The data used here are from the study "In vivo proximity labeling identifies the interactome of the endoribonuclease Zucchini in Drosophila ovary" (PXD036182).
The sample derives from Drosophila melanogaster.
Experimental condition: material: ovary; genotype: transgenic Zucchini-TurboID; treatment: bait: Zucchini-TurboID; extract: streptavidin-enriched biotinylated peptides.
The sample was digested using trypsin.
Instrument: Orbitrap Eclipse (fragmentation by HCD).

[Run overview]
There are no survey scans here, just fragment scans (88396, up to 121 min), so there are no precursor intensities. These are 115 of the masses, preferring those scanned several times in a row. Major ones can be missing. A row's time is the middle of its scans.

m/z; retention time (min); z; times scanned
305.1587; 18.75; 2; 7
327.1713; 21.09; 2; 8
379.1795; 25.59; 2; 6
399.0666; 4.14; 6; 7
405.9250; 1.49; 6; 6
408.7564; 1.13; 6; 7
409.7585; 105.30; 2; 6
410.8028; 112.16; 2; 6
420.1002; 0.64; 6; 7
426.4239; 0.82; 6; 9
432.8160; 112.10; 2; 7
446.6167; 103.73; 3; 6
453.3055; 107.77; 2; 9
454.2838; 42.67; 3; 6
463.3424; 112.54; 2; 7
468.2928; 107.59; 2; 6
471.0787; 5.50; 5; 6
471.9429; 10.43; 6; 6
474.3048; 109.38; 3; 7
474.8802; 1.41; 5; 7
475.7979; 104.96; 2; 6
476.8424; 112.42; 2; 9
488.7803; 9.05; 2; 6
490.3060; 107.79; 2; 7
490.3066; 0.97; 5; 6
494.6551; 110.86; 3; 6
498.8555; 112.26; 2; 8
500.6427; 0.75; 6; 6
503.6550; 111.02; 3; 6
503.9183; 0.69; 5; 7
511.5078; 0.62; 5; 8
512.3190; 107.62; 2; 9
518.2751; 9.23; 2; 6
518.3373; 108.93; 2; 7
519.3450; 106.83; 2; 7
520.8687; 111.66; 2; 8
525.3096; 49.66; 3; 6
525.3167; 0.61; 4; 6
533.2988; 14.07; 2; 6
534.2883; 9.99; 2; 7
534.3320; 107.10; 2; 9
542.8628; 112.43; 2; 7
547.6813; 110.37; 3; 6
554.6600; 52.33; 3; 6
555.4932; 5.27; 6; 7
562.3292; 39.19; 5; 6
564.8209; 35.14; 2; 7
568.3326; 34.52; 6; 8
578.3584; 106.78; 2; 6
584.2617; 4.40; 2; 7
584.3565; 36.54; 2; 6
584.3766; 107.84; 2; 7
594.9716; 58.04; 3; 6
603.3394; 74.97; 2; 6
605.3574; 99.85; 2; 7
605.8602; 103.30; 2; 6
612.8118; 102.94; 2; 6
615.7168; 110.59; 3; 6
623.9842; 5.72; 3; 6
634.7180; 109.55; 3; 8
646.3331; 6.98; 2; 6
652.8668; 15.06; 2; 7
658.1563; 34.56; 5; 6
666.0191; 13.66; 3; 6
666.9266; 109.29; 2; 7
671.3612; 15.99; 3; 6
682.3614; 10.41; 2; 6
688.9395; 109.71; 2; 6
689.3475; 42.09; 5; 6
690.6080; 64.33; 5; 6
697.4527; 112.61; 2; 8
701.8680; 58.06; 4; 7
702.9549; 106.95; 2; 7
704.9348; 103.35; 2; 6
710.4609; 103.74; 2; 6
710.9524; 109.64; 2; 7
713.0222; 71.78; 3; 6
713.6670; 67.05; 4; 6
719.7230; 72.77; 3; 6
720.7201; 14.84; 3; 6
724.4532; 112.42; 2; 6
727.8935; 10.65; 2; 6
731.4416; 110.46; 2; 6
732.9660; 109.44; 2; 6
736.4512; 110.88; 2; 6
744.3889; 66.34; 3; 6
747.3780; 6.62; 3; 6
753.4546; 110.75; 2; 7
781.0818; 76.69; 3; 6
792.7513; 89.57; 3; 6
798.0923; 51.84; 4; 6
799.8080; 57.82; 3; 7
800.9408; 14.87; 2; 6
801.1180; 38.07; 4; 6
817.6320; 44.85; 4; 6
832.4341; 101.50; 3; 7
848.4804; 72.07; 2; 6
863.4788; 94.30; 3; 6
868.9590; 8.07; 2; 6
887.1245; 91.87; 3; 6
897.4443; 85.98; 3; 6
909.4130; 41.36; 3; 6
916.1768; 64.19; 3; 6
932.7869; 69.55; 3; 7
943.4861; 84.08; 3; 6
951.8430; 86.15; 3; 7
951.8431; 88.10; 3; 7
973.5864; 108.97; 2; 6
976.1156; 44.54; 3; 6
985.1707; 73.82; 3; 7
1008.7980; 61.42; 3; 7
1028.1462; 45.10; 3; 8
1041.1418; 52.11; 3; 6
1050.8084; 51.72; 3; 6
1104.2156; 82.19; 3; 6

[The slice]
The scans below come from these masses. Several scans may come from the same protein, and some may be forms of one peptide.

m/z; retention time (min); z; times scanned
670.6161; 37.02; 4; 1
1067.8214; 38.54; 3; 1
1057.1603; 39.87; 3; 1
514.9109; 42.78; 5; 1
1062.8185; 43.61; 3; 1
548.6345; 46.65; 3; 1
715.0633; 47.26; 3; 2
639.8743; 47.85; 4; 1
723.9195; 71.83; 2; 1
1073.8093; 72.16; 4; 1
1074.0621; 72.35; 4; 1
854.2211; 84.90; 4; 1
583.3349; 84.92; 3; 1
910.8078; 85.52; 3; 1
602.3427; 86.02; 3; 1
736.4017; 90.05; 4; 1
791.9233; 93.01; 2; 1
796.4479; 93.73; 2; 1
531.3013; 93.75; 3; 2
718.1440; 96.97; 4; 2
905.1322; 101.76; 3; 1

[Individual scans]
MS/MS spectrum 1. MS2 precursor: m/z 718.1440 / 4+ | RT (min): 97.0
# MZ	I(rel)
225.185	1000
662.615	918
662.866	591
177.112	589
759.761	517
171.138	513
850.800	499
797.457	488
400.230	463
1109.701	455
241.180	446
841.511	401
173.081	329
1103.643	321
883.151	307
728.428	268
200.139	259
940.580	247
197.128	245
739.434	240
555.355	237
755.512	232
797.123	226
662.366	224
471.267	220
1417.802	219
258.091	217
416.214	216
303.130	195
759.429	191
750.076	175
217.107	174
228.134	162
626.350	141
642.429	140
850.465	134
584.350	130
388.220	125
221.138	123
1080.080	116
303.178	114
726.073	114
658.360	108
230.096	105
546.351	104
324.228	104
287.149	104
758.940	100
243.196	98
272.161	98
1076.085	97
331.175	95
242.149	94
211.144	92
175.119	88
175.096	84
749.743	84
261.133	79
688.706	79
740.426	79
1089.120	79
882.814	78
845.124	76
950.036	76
Ion assignments:
175.119	y1 +R
303.178	y3 +AG
400.230	y4 +P
471.267	y5 +A
584.350	y6 +L
197.128	a2
Likeliest peptide: (pyro)-QIPC(cam)ITTMLTRILRFSDKQLAPAGR, probability 0.60
Protein: Caspase drICE (Drice, O01382), if the peptide is right

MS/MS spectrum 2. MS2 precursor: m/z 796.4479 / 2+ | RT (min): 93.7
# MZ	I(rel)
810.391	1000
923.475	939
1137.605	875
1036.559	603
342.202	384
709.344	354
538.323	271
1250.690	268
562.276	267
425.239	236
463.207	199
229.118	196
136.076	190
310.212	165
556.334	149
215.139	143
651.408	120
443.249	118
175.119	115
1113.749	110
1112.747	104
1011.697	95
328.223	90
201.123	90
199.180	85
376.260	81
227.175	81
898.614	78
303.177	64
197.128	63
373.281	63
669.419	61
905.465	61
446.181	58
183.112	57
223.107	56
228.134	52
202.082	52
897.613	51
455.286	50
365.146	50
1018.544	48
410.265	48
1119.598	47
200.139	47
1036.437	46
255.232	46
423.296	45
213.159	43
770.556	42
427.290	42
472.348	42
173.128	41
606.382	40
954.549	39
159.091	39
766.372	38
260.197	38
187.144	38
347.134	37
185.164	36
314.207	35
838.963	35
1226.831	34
Ion assignments:
175.119	y1 +R
303.177	y2 +Q
463.207	y3 +C(cam)
562.276	y4 +V
709.344	y5 +F
810.391	y6 +T
923.475	y7 +L
1036.559	y8 +L
1137.605	y9 +T
1250.690	y10 +L
229.118	b2 +LD
342.202	b3 +I
455.286	b4 +L
556.334	b5 +T
669.419	b6 +L
446.181	y3-NH3
905.465	y7-H2O
1018.544	y8-H2O
1119.598	y9-H2O
538.323	b5-H2O
651.408	b6-H2O
201.123	a2
314.207	a3
427.290	a4
187.144	int(LT-CO)
197.128	int(LT-H2O)
199.180	int(IL-CO)
215.139	int(LT)
227.175	int(IL)
310.212	int(ILT-H2O)
328.223	int(ILT)
443.249	int(DILT)
Likeliest peptide: LDILTLLTFVC(cam)QR, probability 0.99
Protein: Caspase drICE (Drice, O01382)
Probable co-eluting peptide: YSNLTLQALLVLLK (2+, m/z 794.99): y2 260.197, b3 365.146, y3 373.281, y4 472.348, y8 897.613

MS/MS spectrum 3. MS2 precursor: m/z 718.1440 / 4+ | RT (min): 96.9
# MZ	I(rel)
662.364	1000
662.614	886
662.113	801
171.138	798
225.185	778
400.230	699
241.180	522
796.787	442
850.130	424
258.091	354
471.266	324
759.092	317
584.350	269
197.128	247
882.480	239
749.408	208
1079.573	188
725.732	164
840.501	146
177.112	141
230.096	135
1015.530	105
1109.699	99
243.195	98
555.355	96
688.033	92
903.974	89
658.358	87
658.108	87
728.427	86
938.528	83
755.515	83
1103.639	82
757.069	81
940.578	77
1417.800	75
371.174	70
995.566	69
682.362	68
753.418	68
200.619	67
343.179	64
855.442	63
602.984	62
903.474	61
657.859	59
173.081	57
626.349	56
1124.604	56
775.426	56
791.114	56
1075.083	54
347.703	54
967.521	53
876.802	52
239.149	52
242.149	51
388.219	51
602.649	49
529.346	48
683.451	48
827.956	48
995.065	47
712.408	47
Ion assignments:
400.230	y4
200.619	y4²⁺
471.266	y5 +A
584.350	y6 +L
712.408	y7 +Q
840.501	y8 +K
759.092	y20³⁺
796.787	y21³⁺ +I
850.130	y22³⁺ +C(cam)
882.480	y23³⁺ +P
662.113	y23⁴⁺
1015.530	b17²⁺
1079.573	b18²⁺ +K
197.128	a2
371.174	int(IPC(cam))
662.364	y23⁴⁺ isotope
662.614	y23⁴⁺ 2nd isotope
Likeliest peptide: (pyro)-QIPC(cam)ITTMLTRILRFSDKQLAPAGR, probability 0.90
Protein: Caspase drICE (Drice, O01382)

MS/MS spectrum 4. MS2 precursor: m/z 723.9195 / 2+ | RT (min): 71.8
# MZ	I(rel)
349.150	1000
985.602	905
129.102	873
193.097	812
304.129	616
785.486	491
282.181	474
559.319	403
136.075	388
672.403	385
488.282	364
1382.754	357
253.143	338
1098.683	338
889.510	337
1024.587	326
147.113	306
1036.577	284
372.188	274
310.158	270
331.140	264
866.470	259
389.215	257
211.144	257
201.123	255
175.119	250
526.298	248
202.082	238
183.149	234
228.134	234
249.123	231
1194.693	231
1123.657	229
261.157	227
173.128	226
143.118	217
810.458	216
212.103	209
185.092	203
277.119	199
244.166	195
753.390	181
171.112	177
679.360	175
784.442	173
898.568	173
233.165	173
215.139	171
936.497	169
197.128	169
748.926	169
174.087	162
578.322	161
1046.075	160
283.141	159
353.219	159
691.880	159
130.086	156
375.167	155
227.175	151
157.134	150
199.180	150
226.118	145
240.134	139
Ion assignments:
147.113	y1 +K
261.157	y2 +N
389.215	y3 +Q
488.282	y4 +V
559.319	y5 +A
672.403	y6 +L
785.486	y7 +L
898.568	y8 +L
985.602	y9 +S
1098.683	y10 +I
202.082	b2 +NS
349.150	b3 +F
129.102	y1-H2O
130.086	y1-NH3
372.188	y3-NH3
331.140	b3-H2O
174.087	a2
Likeliest peptide: NSFISLLLAVQNK, probability 0.99
Protein: LD08195p (Unc-76, Q9W525)

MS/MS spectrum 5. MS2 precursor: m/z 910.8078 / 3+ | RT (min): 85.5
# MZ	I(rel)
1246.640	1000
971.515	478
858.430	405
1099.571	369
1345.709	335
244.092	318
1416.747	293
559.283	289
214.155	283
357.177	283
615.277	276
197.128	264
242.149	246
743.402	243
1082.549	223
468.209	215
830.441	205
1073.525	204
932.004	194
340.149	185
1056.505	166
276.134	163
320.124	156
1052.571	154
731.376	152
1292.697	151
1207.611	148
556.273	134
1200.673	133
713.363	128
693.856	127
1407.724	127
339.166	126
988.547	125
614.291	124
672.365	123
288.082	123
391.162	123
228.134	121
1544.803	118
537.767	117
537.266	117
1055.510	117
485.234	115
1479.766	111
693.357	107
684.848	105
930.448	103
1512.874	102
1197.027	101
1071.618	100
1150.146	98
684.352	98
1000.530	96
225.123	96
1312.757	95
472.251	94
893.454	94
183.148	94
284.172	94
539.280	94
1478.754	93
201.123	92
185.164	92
Ion assignments:
284.172	y2 +HK
472.251	y4 +TS
559.283	y5 +S
672.365	y6 +L
743.402	y7 +A
858.430	y8 +D
971.515	y9 +L
1099.571	y10 +Q
1246.640	y11 +F
1345.709	y12 +V
1416.747	y13 +A
1544.803	y14 +Q
1000.530	y18²⁺
242.149	b2 +QL
357.177	b3 +D
485.234	b4 +Q
731.376	b6 +FV
830.441	b7 +V
1073.525	b9 +NE
1082.549	y10-NH3
225.123	b2-NH3
339.166	b3-H2O
340.149	b3-NH3
468.209	b4-NH3
614.291	b5-H2O
615.277	b5-NH3
713.363	b6-H2O
1055.510	b9-H2O
1056.505	b9-NH3
214.155	a2
201.123	int(LS)
244.092	int(DQ)
276.134	int(QF)
391.162	int(DQF)
Likeliest peptide: QLDQFVVNELQAVFQLDALSTSHK, probability 0.99
Protein: Aminopeptidase (superdeath, Q7KRW4)

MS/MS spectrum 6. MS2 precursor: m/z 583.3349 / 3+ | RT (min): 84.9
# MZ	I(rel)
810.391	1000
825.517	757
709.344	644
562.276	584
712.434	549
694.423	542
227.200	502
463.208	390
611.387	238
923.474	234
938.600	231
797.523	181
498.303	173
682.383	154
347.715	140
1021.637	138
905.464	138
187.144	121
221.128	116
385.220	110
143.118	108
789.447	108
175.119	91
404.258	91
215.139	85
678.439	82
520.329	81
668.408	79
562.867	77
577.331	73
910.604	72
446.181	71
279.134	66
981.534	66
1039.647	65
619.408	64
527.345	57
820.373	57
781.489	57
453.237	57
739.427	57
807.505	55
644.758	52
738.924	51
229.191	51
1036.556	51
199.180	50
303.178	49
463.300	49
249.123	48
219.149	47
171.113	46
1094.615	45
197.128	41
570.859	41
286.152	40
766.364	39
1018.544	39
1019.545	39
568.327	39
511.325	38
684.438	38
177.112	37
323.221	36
Relative to scan 2, this peptide measures about 156.10 Da heavier. The peaks in common include scan 2's y1, y2, y3, y4, y5, y6, y7 and y8. Shifted by that mass: that scan's b2 to 385.220 (b3 here), b3 to 498.303 (b4 here), b4 to 611.387 (b5 here), b5 to 712.434 (b6 here), b6 to 825.517 (b7 here).
Ion assignments:
175.119	y1 +R
303.178	y2 +Q
463.208	y3 +C(cam)
562.276	y4 +V
709.344	y5 +F
810.391	y6 +T
923.474	y7 +L
1036.556	y8 +L
385.220	b3 +RLD
498.303	b4 +I
611.387	b5 +L
712.434	b6 +T
825.517	b7 +L
938.600	b8 +L
1039.647	b9 +T
520.329	b9²⁺
286.152	y2-NH3
446.181	y3-NH3
905.464	y7-H2O
453.237	y7-H2O²⁺
1018.544	y8-H2O
694.423	b6-H2O
347.715	b6-H2O²⁺
807.505	b7-H2O
404.258	b7-H2O²⁺
1021.637	b9-H2O
511.325	b9-H2O²⁺
684.438	a6
797.523	a7
910.604	a8
577.331	p-H2O³⁺
187.144	int(LT-CO)
197.128	int(LT-H2O)
215.139	int(LT)
221.128	int(TF-CO)
249.123	int(TF)
1019.545	y8-H2O isotope
Likeliest peptide: RLDILTLLTFVC(cam)QR, probability 0.99
Protein: Caspase drICE (Drice, O01382)

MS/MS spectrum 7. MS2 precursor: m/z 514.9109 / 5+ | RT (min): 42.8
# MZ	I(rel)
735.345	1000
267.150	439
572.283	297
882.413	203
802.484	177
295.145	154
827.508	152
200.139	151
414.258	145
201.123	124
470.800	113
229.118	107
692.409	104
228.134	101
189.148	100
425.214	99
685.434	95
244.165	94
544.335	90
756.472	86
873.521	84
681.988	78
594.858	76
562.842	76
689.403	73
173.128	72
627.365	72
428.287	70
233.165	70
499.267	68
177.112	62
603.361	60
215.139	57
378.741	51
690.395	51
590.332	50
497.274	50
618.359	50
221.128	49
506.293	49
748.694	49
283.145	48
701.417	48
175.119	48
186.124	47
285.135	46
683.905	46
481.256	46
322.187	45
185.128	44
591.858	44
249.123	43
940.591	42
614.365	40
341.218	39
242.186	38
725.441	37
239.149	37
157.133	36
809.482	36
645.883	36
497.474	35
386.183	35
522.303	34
Ion assignments:
244.165	y2 +PK
685.434	y6
756.472	y7 +A
378.741	y7²⁺
827.508	y8 +A
414.258	y8²⁺
940.591	y9 +I
470.800	y9²⁺
544.335	y10²⁺ +F
594.858	y11²⁺ +T
229.118	b2 +VE
591.858	b11²⁺
809.482	b8-NH3
201.123	a2
Likeliest peptide: VELKALATKLDVTTFIAAGKQKPK, probability 0.90
Protein: Cystathionine beta-synthase (Cbs, Q9VRD9)

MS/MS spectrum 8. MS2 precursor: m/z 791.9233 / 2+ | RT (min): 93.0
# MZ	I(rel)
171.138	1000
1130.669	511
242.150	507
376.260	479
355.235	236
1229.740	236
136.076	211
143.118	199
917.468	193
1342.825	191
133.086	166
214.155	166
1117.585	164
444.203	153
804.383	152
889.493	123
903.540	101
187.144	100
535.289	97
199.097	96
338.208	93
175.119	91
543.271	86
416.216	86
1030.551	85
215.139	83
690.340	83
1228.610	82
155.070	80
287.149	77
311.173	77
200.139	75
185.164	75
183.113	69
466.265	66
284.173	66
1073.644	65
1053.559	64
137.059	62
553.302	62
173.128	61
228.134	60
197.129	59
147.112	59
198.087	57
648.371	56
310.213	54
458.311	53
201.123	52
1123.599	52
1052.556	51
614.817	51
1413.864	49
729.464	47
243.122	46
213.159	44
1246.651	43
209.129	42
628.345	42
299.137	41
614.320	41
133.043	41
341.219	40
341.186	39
Ion assignments:
147.112	y1 +K
284.173	y2 +H
444.203	y3 +C(cam)
543.271	y4 +V
690.340	y5 +F
804.383	y6 +N
917.468	y7 +L
1030.551	y8 +L
1117.585	y9 +S
338.208	b3 +(pyro)-QII
466.265	b4 +Q
553.302	b5 +S
1228.610	y10-NH3
614.320	y10-H2O²⁺
614.817	y10-NH3²⁺
535.289	b5-H2O
648.371	b6-H2O
197.129	a2
310.213	a3
341.219	int(LLN)
355.235	int(IIQ)
133.043	Imm-C(cam)
Likeliest peptide: (pyro)-QIIQSLLNFVC(cam)HK, probability 0.99
Protein: FI17510p1 (Dmel\CG9917, Q9VXH7)

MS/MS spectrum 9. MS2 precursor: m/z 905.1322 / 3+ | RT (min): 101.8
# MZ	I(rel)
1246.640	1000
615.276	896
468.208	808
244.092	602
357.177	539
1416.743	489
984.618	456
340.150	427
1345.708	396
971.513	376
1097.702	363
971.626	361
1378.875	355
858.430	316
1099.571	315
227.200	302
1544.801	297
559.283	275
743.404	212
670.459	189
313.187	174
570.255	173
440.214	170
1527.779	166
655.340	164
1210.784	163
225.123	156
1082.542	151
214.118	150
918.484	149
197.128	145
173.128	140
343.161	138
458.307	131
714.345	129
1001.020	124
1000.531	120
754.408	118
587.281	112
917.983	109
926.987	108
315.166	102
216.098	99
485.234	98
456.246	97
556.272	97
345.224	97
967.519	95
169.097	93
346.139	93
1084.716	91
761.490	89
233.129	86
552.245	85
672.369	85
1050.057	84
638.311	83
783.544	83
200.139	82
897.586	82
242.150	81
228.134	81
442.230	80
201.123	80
Compared with scan 5, this peptide measures about 17.03 Da lighter. Recurring here: that scan's y8, y9, y10, y11, y12, y13, y14 and y18²⁺. Shifted by that mass: scan 5's b2 to 225.123, b3 to 340.150, b4 to 468.208, b6 to 714.345.
Ion assignments:
559.283	y5
672.369	y6 +L
743.404	y7 +A
858.430	y8 +D
971.513	y9 +L
1099.571	y10 +Q
1246.640	y11 +F
1345.708	y12 +V
1416.743	y13 +A
1544.801	y14 +Q
1000.531	y18²⁺
1050.057	y19²⁺ +V
225.123	b2 +(pyro)-QL
340.150	b3 +D
468.208	b4 +Q
615.276	b5 +F
714.345	b6 +V
655.340	y6-NH3
1082.542	y10-NH3
1527.779	y14-NH3
197.128	a2
440.214	a4
587.281	a5
173.128	int(LS-CO)
201.123	int(LS)
216.098	int(DQ-CO)
242.150	int(LQ)
244.092	int(DQ)
343.161	int(VNE)
357.177	int(LDQ)
442.230	int(VVNE)
456.246	int(VNEL)
485.234	int(NELQ)
Likeliest peptide: (pyro)-QLDQFVVNELQAVFQLDALSTSHK, probability 0.99
Protein: Aminopeptidase (superdeath, Q7KRW4)
Probable co-eluting peptide: AAAVTAMAQFGASC(cam)PALLSNILVLLGR (3+, m/z 905.83): b3 214.118, b4 313.187, y3 345.224, y4 458.307, y6 670.459, y7 783.544, y8 897.586, y9 984.618, y10 1097.702, y11 1210.784, y13 1378.875

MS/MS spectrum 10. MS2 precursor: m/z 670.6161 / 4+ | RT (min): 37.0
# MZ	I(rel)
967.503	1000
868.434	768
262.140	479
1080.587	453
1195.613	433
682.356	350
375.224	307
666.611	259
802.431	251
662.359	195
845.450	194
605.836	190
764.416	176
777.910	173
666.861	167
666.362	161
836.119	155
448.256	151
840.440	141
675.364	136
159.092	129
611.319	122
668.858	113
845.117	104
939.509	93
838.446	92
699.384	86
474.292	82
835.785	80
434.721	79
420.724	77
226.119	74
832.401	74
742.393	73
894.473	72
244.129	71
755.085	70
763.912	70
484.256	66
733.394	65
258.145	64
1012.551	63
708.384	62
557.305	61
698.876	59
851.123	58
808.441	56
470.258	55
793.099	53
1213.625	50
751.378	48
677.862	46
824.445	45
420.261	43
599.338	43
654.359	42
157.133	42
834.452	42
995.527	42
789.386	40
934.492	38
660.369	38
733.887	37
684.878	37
Ion assignments:
557.305	y5
1012.551	y9
605.836	b11²⁺
698.876	b12²⁺ +W
742.393	b13²⁺ +S
777.910	b14²⁺ +A
834.452	b15²⁺ +L
934.492	b17²⁺ +AE
675.364	b18³⁺ +R
708.384	b19³⁺ +V
764.416	b21³⁺ +PA
802.431	b22³⁺ +N
845.117	b23³⁺ +Q
258.145	y2-NH3
995.527	y9-NH3
840.440	y15-NH3²⁺
666.362	p-NH3⁴⁺
159.092	Imm-W
666.611	p-NH3⁴⁺ isotope
666.861	p-NH3⁴⁺ 2nd isotope
699.384	b12²⁺ isotope
845.450	b23³⁺ isotope
Likeliest peptide: (ac)-AARRIAQSSINWSALAERVPANQK, probability 0.90
Protein: ATP synthase subunit d, mitochondrial (ATPsynD, Q24251)

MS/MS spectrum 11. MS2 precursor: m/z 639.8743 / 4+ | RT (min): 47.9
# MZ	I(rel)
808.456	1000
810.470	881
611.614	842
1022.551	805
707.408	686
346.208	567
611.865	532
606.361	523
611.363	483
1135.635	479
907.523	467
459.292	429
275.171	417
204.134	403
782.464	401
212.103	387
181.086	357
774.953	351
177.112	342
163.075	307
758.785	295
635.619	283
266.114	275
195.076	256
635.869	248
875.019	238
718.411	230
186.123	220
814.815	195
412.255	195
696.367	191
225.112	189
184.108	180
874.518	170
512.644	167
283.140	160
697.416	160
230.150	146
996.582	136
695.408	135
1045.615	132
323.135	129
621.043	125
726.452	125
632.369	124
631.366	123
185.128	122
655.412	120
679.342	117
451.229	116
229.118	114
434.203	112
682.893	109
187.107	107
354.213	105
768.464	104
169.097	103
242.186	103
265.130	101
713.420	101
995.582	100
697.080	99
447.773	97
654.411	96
Ion assignments:
204.134	y2 +GK
275.171	y3 +A
346.208	y4 +A
459.292	y5 +I
230.150	y5²⁺
606.361	y6 +F
707.408	y7 +T
808.456	y8 +T
907.523	y9 +V
1022.551	y10 +D
1135.635	y11 +L
632.369	y12²⁺ +K
682.893	y13²⁺ +T
718.411	y14²⁺ +A
774.953	y15²⁺ +L
810.470	y16²⁺ +A
874.518	y17²⁺ +K
621.043	y18³⁺ +L
995.582	y19²⁺ +E
697.080	y20³⁺ +V
758.785	y22³⁺ +GK
782.464	y23³⁺ +A
814.815	y24³⁺ +P
611.363	y24⁴⁺
212.103	b2 +NP
283.140	b3 +A
696.367	b7
875.019	b17²⁺
186.123	y2-H2O
187.107	y2-NH3
195.076	b2-NH3
265.130	b3-H2O
266.114	b3-NH3
323.135	b4-NH3
451.229	b5-NH3
679.342	b7-NH3
184.108	a2
635.619	p-NH3⁴⁺
169.097	int(PA)
185.128	int(AL)
229.118	int(VE)
242.186	int(LK)
354.213	int(PAGK)
611.614	y24⁴⁺ isotope
611.865	y24⁴⁺ 2nd isotope
635.869	p-NH3⁴⁺ isotope
697.416	y20³⁺ isotope
Likeliest peptide: NPAGKVELKALATKLDVTTFIAAGK, probability 0.99
Protein: Cystathionine beta-synthase (Cbs, Q9VRD9)

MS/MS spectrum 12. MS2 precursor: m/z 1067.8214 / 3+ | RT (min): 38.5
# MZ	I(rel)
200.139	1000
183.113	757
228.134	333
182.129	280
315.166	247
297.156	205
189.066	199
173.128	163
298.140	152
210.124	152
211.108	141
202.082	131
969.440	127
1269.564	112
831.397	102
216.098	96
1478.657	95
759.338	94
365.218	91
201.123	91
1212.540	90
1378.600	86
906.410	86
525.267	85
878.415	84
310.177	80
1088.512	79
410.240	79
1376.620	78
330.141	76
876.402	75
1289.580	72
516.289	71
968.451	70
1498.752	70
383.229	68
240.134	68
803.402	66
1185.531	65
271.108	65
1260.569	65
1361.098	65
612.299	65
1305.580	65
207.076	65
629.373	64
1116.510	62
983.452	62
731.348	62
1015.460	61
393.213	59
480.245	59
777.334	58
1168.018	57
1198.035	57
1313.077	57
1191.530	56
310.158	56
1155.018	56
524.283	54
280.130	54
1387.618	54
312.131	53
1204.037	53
Ion assignments: no ion series assigned
Likeliest peptide: unidentified

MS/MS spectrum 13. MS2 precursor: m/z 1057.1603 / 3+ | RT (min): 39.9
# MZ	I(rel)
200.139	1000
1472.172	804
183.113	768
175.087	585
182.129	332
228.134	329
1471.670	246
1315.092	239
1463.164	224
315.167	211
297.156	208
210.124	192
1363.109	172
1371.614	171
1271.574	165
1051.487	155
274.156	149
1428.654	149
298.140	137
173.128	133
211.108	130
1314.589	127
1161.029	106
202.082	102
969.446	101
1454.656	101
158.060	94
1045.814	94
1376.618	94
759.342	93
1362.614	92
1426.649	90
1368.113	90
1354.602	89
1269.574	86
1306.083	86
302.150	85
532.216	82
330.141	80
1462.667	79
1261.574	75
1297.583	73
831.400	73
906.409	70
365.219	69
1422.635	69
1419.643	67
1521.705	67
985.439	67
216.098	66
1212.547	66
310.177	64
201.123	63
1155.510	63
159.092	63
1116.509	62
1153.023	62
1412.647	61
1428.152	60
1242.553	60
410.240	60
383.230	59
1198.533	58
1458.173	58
Ion assignments:
210.124	y3²⁺ +IMR
1315.092	y23²⁺
1371.614	y24²⁺ +L
1428.152	y25²⁺ +I
201.123	b2 +SL
315.167	b3 +N
1306.083	y23-H2O²⁺
1362.614	y24-H2O²⁺
1363.109	y24-NH3²⁺
1419.643	y25-NH3²⁺
183.113	b2-H2O
297.156	b3-H2O
298.140	b3-NH3
410.240	b4-H2O
1116.509	b20-H2O²⁺
173.128	a2
1051.487	p-NH3³⁺
1428.654	y25²⁺ isotope
Likeliest peptide: SLNILDESSTEEC(cam)SMQPSKLDIGTDIMR, probability 0.50
Protein: Uncharacterized protein, isoform D (Dmel\CG12983, B7Z092), if the peptide is right

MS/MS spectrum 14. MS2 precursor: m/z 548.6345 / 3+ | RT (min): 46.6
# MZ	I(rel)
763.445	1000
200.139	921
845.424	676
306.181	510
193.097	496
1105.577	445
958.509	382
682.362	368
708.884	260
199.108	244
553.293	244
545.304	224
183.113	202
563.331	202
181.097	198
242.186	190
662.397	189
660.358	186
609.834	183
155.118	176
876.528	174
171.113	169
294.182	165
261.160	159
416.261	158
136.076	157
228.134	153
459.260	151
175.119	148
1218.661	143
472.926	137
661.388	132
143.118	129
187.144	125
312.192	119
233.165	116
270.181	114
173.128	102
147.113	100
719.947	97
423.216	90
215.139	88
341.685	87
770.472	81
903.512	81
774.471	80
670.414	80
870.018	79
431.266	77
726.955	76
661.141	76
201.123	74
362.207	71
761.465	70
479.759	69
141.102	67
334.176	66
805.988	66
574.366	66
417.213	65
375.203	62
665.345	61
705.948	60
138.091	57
Ion assignments:
175.119	y1 +R
416.261	y4 +GAL
545.304	y5 +E
682.362	y6 +H
341.685	y6²⁺
845.424	y7 +Y
423.216	y7²⁺
958.509	y8 +I
479.759	y8²⁺
1105.577	y9 +F
553.293	y9²⁺
1218.661	y10 +I
609.834	y10²⁺
660.358	y11²⁺ +T
708.884	y12²⁺ +P
472.926	y12³⁺
228.134	b2 +NL
200.139	a2
171.113	int(PT-CO)
181.097	int(PT-H2O)
187.144	int(TI-CO)
199.108	int(PT)
215.139	int(TI)
233.165	int(IF-CO)
261.160	int(IF)
294.182	int(LPT-H2O)
312.192	int(LPT)
362.207	int(TIF)
459.260	int(PTIF)
136.076	Imm-Y
Likeliest peptide: NLPTIFIYHEGALR, probability 0.99
Protein: Phosducin-like protein 2 (PhLP2, Q8MR62)

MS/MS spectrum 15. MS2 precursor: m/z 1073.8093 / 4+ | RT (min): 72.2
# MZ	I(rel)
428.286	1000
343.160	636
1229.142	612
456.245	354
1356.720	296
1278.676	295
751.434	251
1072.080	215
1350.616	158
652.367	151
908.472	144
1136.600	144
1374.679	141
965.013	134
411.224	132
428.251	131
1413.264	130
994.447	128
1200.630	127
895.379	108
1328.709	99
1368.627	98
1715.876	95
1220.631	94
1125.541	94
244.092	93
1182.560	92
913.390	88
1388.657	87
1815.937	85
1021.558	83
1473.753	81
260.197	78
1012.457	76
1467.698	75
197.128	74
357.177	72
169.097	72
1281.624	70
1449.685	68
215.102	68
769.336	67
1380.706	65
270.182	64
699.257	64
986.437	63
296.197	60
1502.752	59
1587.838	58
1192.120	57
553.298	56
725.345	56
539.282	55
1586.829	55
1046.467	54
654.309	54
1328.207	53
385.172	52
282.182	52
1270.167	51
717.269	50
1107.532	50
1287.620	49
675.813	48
Ion assignments:
260.197	y2 +IK
428.286	y4 +PA
1374.679	y12
1473.753	y13 +V
1586.829	y14 +I
1815.937	y16 +TQ
908.472	y16²⁺
965.013	y17²⁺ +I
1021.558	y18²⁺ +L
1072.080	y19²⁺ +T
1136.600	y20²⁺ +E
1200.630	y21²⁺ +Q
1229.142	y22²⁺ +G
1278.676	y23²⁺ +V
1328.207	y24²⁺ +V
1356.720	y25²⁺ +G
1413.264	y26²⁺ +L
215.102	b2 +VD
343.160	b3 +Q
456.245	b4 +L
553.298	b5 +P
652.367	b6 +V
751.434	b7 +V
1368.627	b13
1467.698	b14 +V
1192.120	y21-NH3²⁺
1220.631	y22-NH3²⁺
1270.167	y23-NH3²⁺
1350.616	b13-H2O
1449.685	b14-H2O
428.251	a4
169.097	int(PA)
197.128	int(PV)
244.092	int(DQ)
270.182	int(VLG)
282.182	int(PAI)
296.197	int(PVV)
357.177	int(DQL)
411.224	int(PVVD)
539.282	int(PVVDQ)
654.309	int(PVVDQD)
1328.709	y24²⁺ isotope
1587.838	y14 isotope
Likeliest peptide: VDQLPVVDQDDGSVLGVVGQETLITQIVSMNRQQSDPAIK, probability 0.99
Protein: Cystathionine beta-synthase (Cbs, Q9VRD9)

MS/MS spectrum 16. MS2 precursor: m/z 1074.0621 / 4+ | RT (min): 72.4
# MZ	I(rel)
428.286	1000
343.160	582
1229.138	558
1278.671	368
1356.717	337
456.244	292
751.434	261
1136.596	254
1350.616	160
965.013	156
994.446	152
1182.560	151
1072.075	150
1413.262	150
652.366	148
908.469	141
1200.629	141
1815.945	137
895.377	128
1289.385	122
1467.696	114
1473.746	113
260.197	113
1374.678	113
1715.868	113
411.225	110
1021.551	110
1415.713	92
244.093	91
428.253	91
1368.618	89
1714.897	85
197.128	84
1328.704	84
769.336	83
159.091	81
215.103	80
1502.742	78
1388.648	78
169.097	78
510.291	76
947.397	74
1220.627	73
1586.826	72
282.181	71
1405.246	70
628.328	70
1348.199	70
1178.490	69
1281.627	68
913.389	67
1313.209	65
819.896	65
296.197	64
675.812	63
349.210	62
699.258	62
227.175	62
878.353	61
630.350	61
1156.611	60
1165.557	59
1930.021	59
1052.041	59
Ion assignments:
260.197	y2 +IK
428.286	y4 +PA
630.350	y6 +SD
1156.611	y10
1374.678	y12 +SM
1473.746	y13 +V
1586.826	y14 +I
1714.897	y15 +Q
1815.945	y16 +T
908.469	y16²⁺
965.013	y17²⁺ +I
1021.551	y18²⁺ +L
1072.075	y19²⁺ +T
1136.596	y20²⁺ +E
1200.629	y21²⁺ +Q
1229.138	y22²⁺ +G
1278.671	y23²⁺ +V
1356.717	y25²⁺ +GV
1413.262	y26²⁺ +L
215.103	b2 +VD
343.160	b3 +Q
456.244	b4 +L
652.366	b6 +PV
751.434	b7 +V
1368.618	b13
1467.696	b14 +V
1220.627	y22-NH3²⁺
1348.199	y25-NH3²⁺
1350.616	b13-H2O
169.097	int(PA)
197.128	int(PV)
227.175	int(LI)
244.093	int(DQ)
282.181	int(PAI)
296.197	int(PVV)
411.225	int(PVVD)
Likeliest peptide: VDQLPVVDQDDGSVLGVVGQETLITQIVSMNRQQSDPAIK with an M+1 precursor, probability 0.99
Protein: Cystathionine beta-synthase (Cbs, Q9VRD9)

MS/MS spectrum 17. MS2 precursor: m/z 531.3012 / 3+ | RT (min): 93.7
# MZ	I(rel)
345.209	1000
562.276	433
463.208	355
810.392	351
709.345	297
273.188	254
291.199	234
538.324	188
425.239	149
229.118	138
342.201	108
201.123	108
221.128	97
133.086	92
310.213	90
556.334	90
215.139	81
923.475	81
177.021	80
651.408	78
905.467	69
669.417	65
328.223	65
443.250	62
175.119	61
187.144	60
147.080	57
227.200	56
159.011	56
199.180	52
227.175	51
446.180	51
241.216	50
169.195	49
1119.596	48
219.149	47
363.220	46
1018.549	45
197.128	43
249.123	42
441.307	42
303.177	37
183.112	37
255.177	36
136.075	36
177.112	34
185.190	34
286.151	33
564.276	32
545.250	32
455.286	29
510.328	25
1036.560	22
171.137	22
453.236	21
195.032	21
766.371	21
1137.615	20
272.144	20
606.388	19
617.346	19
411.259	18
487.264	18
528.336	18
The same neutral mass as scan 2, at another charge and at about the same time. Recurring here: that scan's y2, y3, y4, y5, y6, y7, y8 and y9.
Ion assignments:
175.119	y1 +R
303.177	y2 +Q
463.208	y3 +C(cam)
562.276	y4 +V
709.345	y5 +F
810.392	y6 +T
923.475	y7 +L
1036.560	y8 +L
1137.615	y9 +T
229.118	b2 +LD
342.201	b3 +I
455.286	b4 +L
556.334	b5 +T
669.417	b6 +L
286.151	y2-NH3
446.180	y3-NH3
545.250	y4-NH3
905.467	y7-H2O
453.236	y7-H2O²⁺
1018.549	y8-H2O
1119.596	y9-H2O
538.324	b5-H2O
651.408	b6-H2O
201.123	a2
528.336	a5
187.144	int(LT-CO)
197.128	int(LT-H2O)
199.180	int(IL-CO)
215.139	int(LT)
221.128	int(TF-CO)
227.175	int(IL)
249.123	int(TF)
310.213	int(ILT-H2O)
328.223	int(ILT)
441.307	int(ILTL)
443.250	int(DILT)
Likeliest peptide: LDILTLLTFVC(cam)QR, probability 0.99
Protein: Caspase drICE (Drice, O01382)

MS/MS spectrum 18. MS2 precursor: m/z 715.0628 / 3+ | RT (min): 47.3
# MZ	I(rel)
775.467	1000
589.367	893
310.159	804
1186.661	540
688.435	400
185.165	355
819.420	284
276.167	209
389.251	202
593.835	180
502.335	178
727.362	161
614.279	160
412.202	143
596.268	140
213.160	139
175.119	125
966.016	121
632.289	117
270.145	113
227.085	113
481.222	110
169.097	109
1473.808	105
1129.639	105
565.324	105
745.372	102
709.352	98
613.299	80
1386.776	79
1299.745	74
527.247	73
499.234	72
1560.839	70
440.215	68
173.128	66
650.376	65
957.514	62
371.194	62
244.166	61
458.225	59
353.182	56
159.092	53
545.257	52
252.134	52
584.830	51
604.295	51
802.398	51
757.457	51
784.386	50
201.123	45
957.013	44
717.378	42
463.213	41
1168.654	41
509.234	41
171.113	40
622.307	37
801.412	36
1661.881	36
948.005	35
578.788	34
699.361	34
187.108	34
Ion assignments:
175.119	y1 +R
276.167	y2 +T
389.251	y3 +L
502.335	y4 +L
589.367	y5 +S
688.435	y6 +V
775.467	y7 +S
1129.639	y8 +K(bio)
565.324	y8²⁺
1186.661	y9 +G
593.835	y9²⁺
1299.745	y10 +I
650.376	y10²⁺
1386.776	y11 +S
1473.808	y12 +S
1560.839	y13 +S
1661.881	y14 +T
966.016	y17²⁺ +PAT
213.160	b2 +LV
757.457	y7-H2O
1168.654	y9-H2O
584.830	y9-H2O²⁺
957.013	y17-H2O²⁺
185.165	a2
169.097	int(PA)
171.113	int(IG)
173.128	int(SI-CO)
187.108	int(SV)
201.123	int(SI)
252.134	int(PAT-H2O)
270.145	int(PAT)
371.194	int(PATT)
412.202	int(GK(bio))
458.225	int(PATTS)
481.222	int(GK(bio)S-H2O)
499.234	int(GK(bio)S)
545.257	int(PATTSS)
957.514	y17-H2O²⁺ isotope
Likeliest peptide: LVPATTSSSIGK(bio)SVSLLTR, probability 0.90
Protein: Vacuolar protein sorting-associated protein 53 homolog (Vps53, Q9VQY8)

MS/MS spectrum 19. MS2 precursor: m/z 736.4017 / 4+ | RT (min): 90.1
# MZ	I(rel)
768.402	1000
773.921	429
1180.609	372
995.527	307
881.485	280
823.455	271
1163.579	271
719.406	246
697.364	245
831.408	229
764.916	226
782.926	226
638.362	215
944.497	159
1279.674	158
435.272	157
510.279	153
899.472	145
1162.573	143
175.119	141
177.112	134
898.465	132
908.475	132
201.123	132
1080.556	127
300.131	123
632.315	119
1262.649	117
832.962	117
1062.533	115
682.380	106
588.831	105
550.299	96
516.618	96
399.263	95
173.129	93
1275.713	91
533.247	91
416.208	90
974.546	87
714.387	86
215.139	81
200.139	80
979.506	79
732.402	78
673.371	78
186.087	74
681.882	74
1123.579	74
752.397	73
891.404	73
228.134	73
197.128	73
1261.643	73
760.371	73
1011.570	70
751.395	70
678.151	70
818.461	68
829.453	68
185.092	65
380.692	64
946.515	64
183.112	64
Ion assignments:
175.119	y1 +R
435.272	y3 +FL
550.299	y4 +D
697.364	y5 +F
768.402	y6 +A
881.485	y7 +I
995.527	y8 +N
1123.579	y9 +Q
1180.609	y10 +G
1279.674	y11 +V
588.831	b10²⁺
1275.713	b11 +V
638.362	b11²⁺
681.882	b12²⁺ +S
732.402	b13²⁺ +T
782.926	b14²⁺ +T
1163.579	y10-NH3
1262.649	y11-NH3
673.371	b12-NH3²⁺
773.921	b14-H2O²⁺
823.455	b15-H2O²⁺
173.129	int(TV-CO)
183.112	int(TV-H2O)
186.087	int(GQ)
200.139	int(NI-CO)
201.123	int(TV)
228.134	int(NI)
300.131	int(GQN)
682.380	b12²⁺ isotope
Likeliest peptide: KQDLFRVFAAVSTTVVGQNIAFDFLR, probability 0.99
Protein: Aminopeptidase (superdeath, Q7KRW4)
Probable co-eluting peptide: RNDFVQALVTYFNIEFTK (3+, m/z 735.72): b4 533.247, b5 632.315, y6 751.395, b6 760.371, b7 831.408, y7 898.465, b8 944.497, y9 1162.573, y10 1261.643

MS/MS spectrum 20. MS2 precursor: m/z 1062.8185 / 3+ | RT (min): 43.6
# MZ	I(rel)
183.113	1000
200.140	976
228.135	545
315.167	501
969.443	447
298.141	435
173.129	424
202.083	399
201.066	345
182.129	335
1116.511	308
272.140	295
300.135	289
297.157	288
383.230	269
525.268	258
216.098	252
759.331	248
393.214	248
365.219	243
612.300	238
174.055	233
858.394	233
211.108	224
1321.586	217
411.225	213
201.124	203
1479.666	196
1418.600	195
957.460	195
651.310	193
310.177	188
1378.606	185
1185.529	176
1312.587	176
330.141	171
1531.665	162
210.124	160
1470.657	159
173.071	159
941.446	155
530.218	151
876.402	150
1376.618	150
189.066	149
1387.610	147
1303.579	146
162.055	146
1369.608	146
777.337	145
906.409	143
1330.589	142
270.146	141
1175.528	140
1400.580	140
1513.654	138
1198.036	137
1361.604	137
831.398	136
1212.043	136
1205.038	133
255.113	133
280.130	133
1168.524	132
Ion assignments: no ion series assigned
Likeliest peptide: unassigned

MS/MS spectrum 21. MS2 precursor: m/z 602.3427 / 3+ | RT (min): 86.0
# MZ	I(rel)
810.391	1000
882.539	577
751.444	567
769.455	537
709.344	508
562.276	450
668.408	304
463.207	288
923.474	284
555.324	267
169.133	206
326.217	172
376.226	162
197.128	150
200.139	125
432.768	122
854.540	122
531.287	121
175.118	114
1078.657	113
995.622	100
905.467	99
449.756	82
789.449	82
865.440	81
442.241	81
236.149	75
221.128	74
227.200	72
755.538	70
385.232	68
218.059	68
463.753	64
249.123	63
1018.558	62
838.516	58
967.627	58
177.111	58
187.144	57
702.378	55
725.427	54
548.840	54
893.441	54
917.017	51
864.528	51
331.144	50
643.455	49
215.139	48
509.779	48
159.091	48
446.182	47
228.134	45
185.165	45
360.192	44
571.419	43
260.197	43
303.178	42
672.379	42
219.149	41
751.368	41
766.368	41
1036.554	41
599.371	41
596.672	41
Relative to scan 6, this peptide measures about 57.02 Da heavier. Shared peaks include scan 6's y1, y2, y3, y4, y5, y6, y7 and y8. Shifted by that mass: scan 6's b3 to 442.241, b4 to 555.324, b5 to 668.408, b6 to 769.455, b7 to 882.539.
Ion assignments:
175.118	y1 +R
303.178	y2 +Q
463.207	y3 +C(cam)
562.276	y4 +V
709.344	y5 +F
810.391	y6 +T
923.474	y7 +L
1036.554	y8 +L
442.241	b3 +(cam)-RLD
555.324	b4 +I
668.408	b5 +L
769.455	b6 +T
385.232	b6²⁺
882.539	b7 +L
995.622	b8 +L
548.840	b9²⁺ +T
446.182	y3-NH3
905.467	y7-H2O
1018.558	y8-H2O
509.779	y8-H2O²⁺
751.444	b6-H2O
376.226	b6-H2O²⁺
864.528	b7-H2O
432.768	b7-H2O²⁺
1078.657	b9-H2O
854.540	a7
967.627	a8
187.144	int(LT-CO)
197.128	int(LT-H2O)
215.139	int(LT)
221.128	int(TF-CO)
249.123	int(TF)
Likeliest peptide: (cam)-RLDILTLLTFVC(cam)QR, probability 0.50 / RLD(cam)ILTLLTFVC(cam)QR, probability 0.10
Protein: Caspase drICE (Drice, O01382), if the peptide is right

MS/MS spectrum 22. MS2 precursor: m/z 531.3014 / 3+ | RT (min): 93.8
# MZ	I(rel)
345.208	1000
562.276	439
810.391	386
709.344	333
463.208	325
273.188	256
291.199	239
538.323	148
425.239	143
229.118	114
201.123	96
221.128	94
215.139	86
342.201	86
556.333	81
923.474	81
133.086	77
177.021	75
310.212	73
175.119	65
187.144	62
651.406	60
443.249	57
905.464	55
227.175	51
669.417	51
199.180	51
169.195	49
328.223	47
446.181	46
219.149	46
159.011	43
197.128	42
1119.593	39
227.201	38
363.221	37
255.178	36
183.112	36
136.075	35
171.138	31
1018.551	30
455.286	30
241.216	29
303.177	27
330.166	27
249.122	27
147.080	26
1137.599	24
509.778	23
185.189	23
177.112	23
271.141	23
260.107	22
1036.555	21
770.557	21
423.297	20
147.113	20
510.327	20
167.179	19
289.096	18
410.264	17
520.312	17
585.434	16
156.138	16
The same precursor as scan 17 and at about the same time. The peaks in common include scan 17's y2, y3, y4, y5, y6, y7, y8 and y9.
Ion assignments:
175.119	y1 +R
303.177	y2 +Q
463.208	y3 +C(cam)
562.276	y4 +V
709.344	y5 +F
810.391	y6 +T
923.474	y7 +L
1036.555	y8 +L
1137.599	y9 +T
229.118	b2 +LD
342.201	b3 +I
455.286	b4 +L
556.333	b5 +T
669.417	b6 +L
446.181	y3-NH3
905.464	y7-H2O
1018.551	y8-H2O
509.778	y8-H2O²⁺
1119.593	y9-H2O
538.323	b5-H2O
651.406	b6-H2O
201.123	a2
187.144	int(LT-CO)
197.128	int(LT-H2O)
199.180	int(IL-CO)
215.139	int(LT)
221.128	int(TF-CO)
227.175	int(IL)
249.122	int(TF)
260.107	int(VC(cam))
289.096	int(C(cam)Q)
310.212	int(ILT-H2O)
328.223	int(ILT)
443.249	int(DILT)
Likeliest peptide: LDILTLLTFVC(cam)QR, probability 0.99
Protein: Caspase drICE (Drice, O01382)

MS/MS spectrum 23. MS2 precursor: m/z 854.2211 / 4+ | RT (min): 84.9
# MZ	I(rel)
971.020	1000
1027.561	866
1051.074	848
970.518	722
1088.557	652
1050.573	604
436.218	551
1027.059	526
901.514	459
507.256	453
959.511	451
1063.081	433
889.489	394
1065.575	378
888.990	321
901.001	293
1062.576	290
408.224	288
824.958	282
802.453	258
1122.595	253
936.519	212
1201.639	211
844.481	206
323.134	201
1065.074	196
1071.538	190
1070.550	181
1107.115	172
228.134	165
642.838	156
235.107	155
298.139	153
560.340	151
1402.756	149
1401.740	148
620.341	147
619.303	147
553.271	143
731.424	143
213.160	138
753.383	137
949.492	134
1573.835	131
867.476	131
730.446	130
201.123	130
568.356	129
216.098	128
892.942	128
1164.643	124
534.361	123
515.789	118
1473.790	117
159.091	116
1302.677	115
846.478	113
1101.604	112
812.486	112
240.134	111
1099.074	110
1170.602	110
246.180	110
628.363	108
Ion assignments:
246.180	y2 +VK
560.340	y5 +TNV
730.446	y7 +GL
844.481	y8 +N
959.511	y9 +D
1088.557	y10 +E
1201.639	y11 +I
568.356	b6
731.424	b7 +Y
802.453	b8 +A
901.514	b9 +V
515.789	b10²⁺ +E
1101.604	b11 +A
1302.677	b13 +SN
1401.740	b14 +V
1573.835	b16 +AT
901.001	b18²⁺ +KV
936.519	b19²⁺ +A
1050.573	b21²⁺ +LD
1107.115	b22²⁺ +L
1070.550	y10-H2O
1071.538	y10-NH3
642.838	b13-H2O²⁺
1051.074	b21²⁺ isotope
Likeliest peptide: AGARLVYAVEASNVATKVALDLIEDNGLTNVVK, probability 0.99
Protein: type I protein arginine methyltransferase (Art8, Q8SX32)

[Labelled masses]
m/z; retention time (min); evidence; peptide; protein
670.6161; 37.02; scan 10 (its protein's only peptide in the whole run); (ac)-AARRIAQSSINWSALAERVPANQK; ATPsynD (rests on one peptide)
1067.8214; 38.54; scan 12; unknown; -
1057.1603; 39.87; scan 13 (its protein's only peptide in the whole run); SLNILDESSTEEC(cam)SMQPSKLDIGTDIMR (only a guess); Uncharacterized protein, isoform D (B7Z092), if the peptide is right (rests on one peptide)
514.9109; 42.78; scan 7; VELKALATKLDVTTFIAAGKQKPK; Cbs
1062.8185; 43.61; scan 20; unknown; -
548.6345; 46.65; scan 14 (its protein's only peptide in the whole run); NLPTIFIYHEGALR; PhLP2 (rests on one peptide)
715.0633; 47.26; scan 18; LVPATTSSSIGK(bio)SVSLLTR; Vps53
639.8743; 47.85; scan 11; NPAGKVELKALATKLDVTTFIAAGK; Cbs
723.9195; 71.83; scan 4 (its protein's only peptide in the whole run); NSFISLLLAVQNK; Unc-76 (rests on one peptide)
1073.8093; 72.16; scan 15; VDQLPVVDQDDGSVLGVVGQETLITQIVSMNRQQSDPAIK; Cbs
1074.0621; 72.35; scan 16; VDQLPVVDQDDGSVLGVVGQETLITQIVSMNRQQSDPAIK with an M+1 precursor; Cbs
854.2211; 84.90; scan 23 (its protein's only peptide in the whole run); AGARLVYAVEASNVATKVALDLIEDNGLTNVVK; Art8 (rests on one peptide)
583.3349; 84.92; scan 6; RLDILTLLTFVC(cam)QR; Drice
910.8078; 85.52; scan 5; QLDQFVVNELQAVFQLDALSTSHK; superdeath
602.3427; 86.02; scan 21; (cam)-RLDILTLLTFVC(cam)QR (uncertain); Drice, if the peptide is right
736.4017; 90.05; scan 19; KQDLFRVFAAVSTTVVGQNIAFDFLR; superdeath
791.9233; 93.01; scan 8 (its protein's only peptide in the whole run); (pyro)-QIIQSLLNFVC(cam)HK; FI17510p1 (Q9VXH7) (rests on one peptide)
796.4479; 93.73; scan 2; LDILTLLTFVC(cam)QR; Drice
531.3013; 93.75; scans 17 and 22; LDILTLLTFVC(cam)QR; Drice
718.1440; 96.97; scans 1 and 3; (pyro)-QIPC(cam)ITTMLTRILRFSDKQLAPAGR; Drice
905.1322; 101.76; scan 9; (pyro)-QLDQFVVNELQAVFQLDALSTSHK; superdeath

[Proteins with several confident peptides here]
- Scans 2, 3, 6, 17 and 22: 3 peptides of Caspase drICE (Drice, O01382). These scans cover residues 281-294 and 314-338 of its 339 residues. Scans 1 and 21 may belong here too.
- Scans 5, 9 and 19: 2 peptides of Aminopeptidase (superdeath, Q7KRW4). These scans cover residues 459-482 and 891-916 of its 999 residues.
- Scans 7, 11, 15 and 16: 3 peptides of Cystathionine beta-synthase (Cbs, Q9VRD9). These scans cover residues 411-450 and 484-512 of its 522 residues.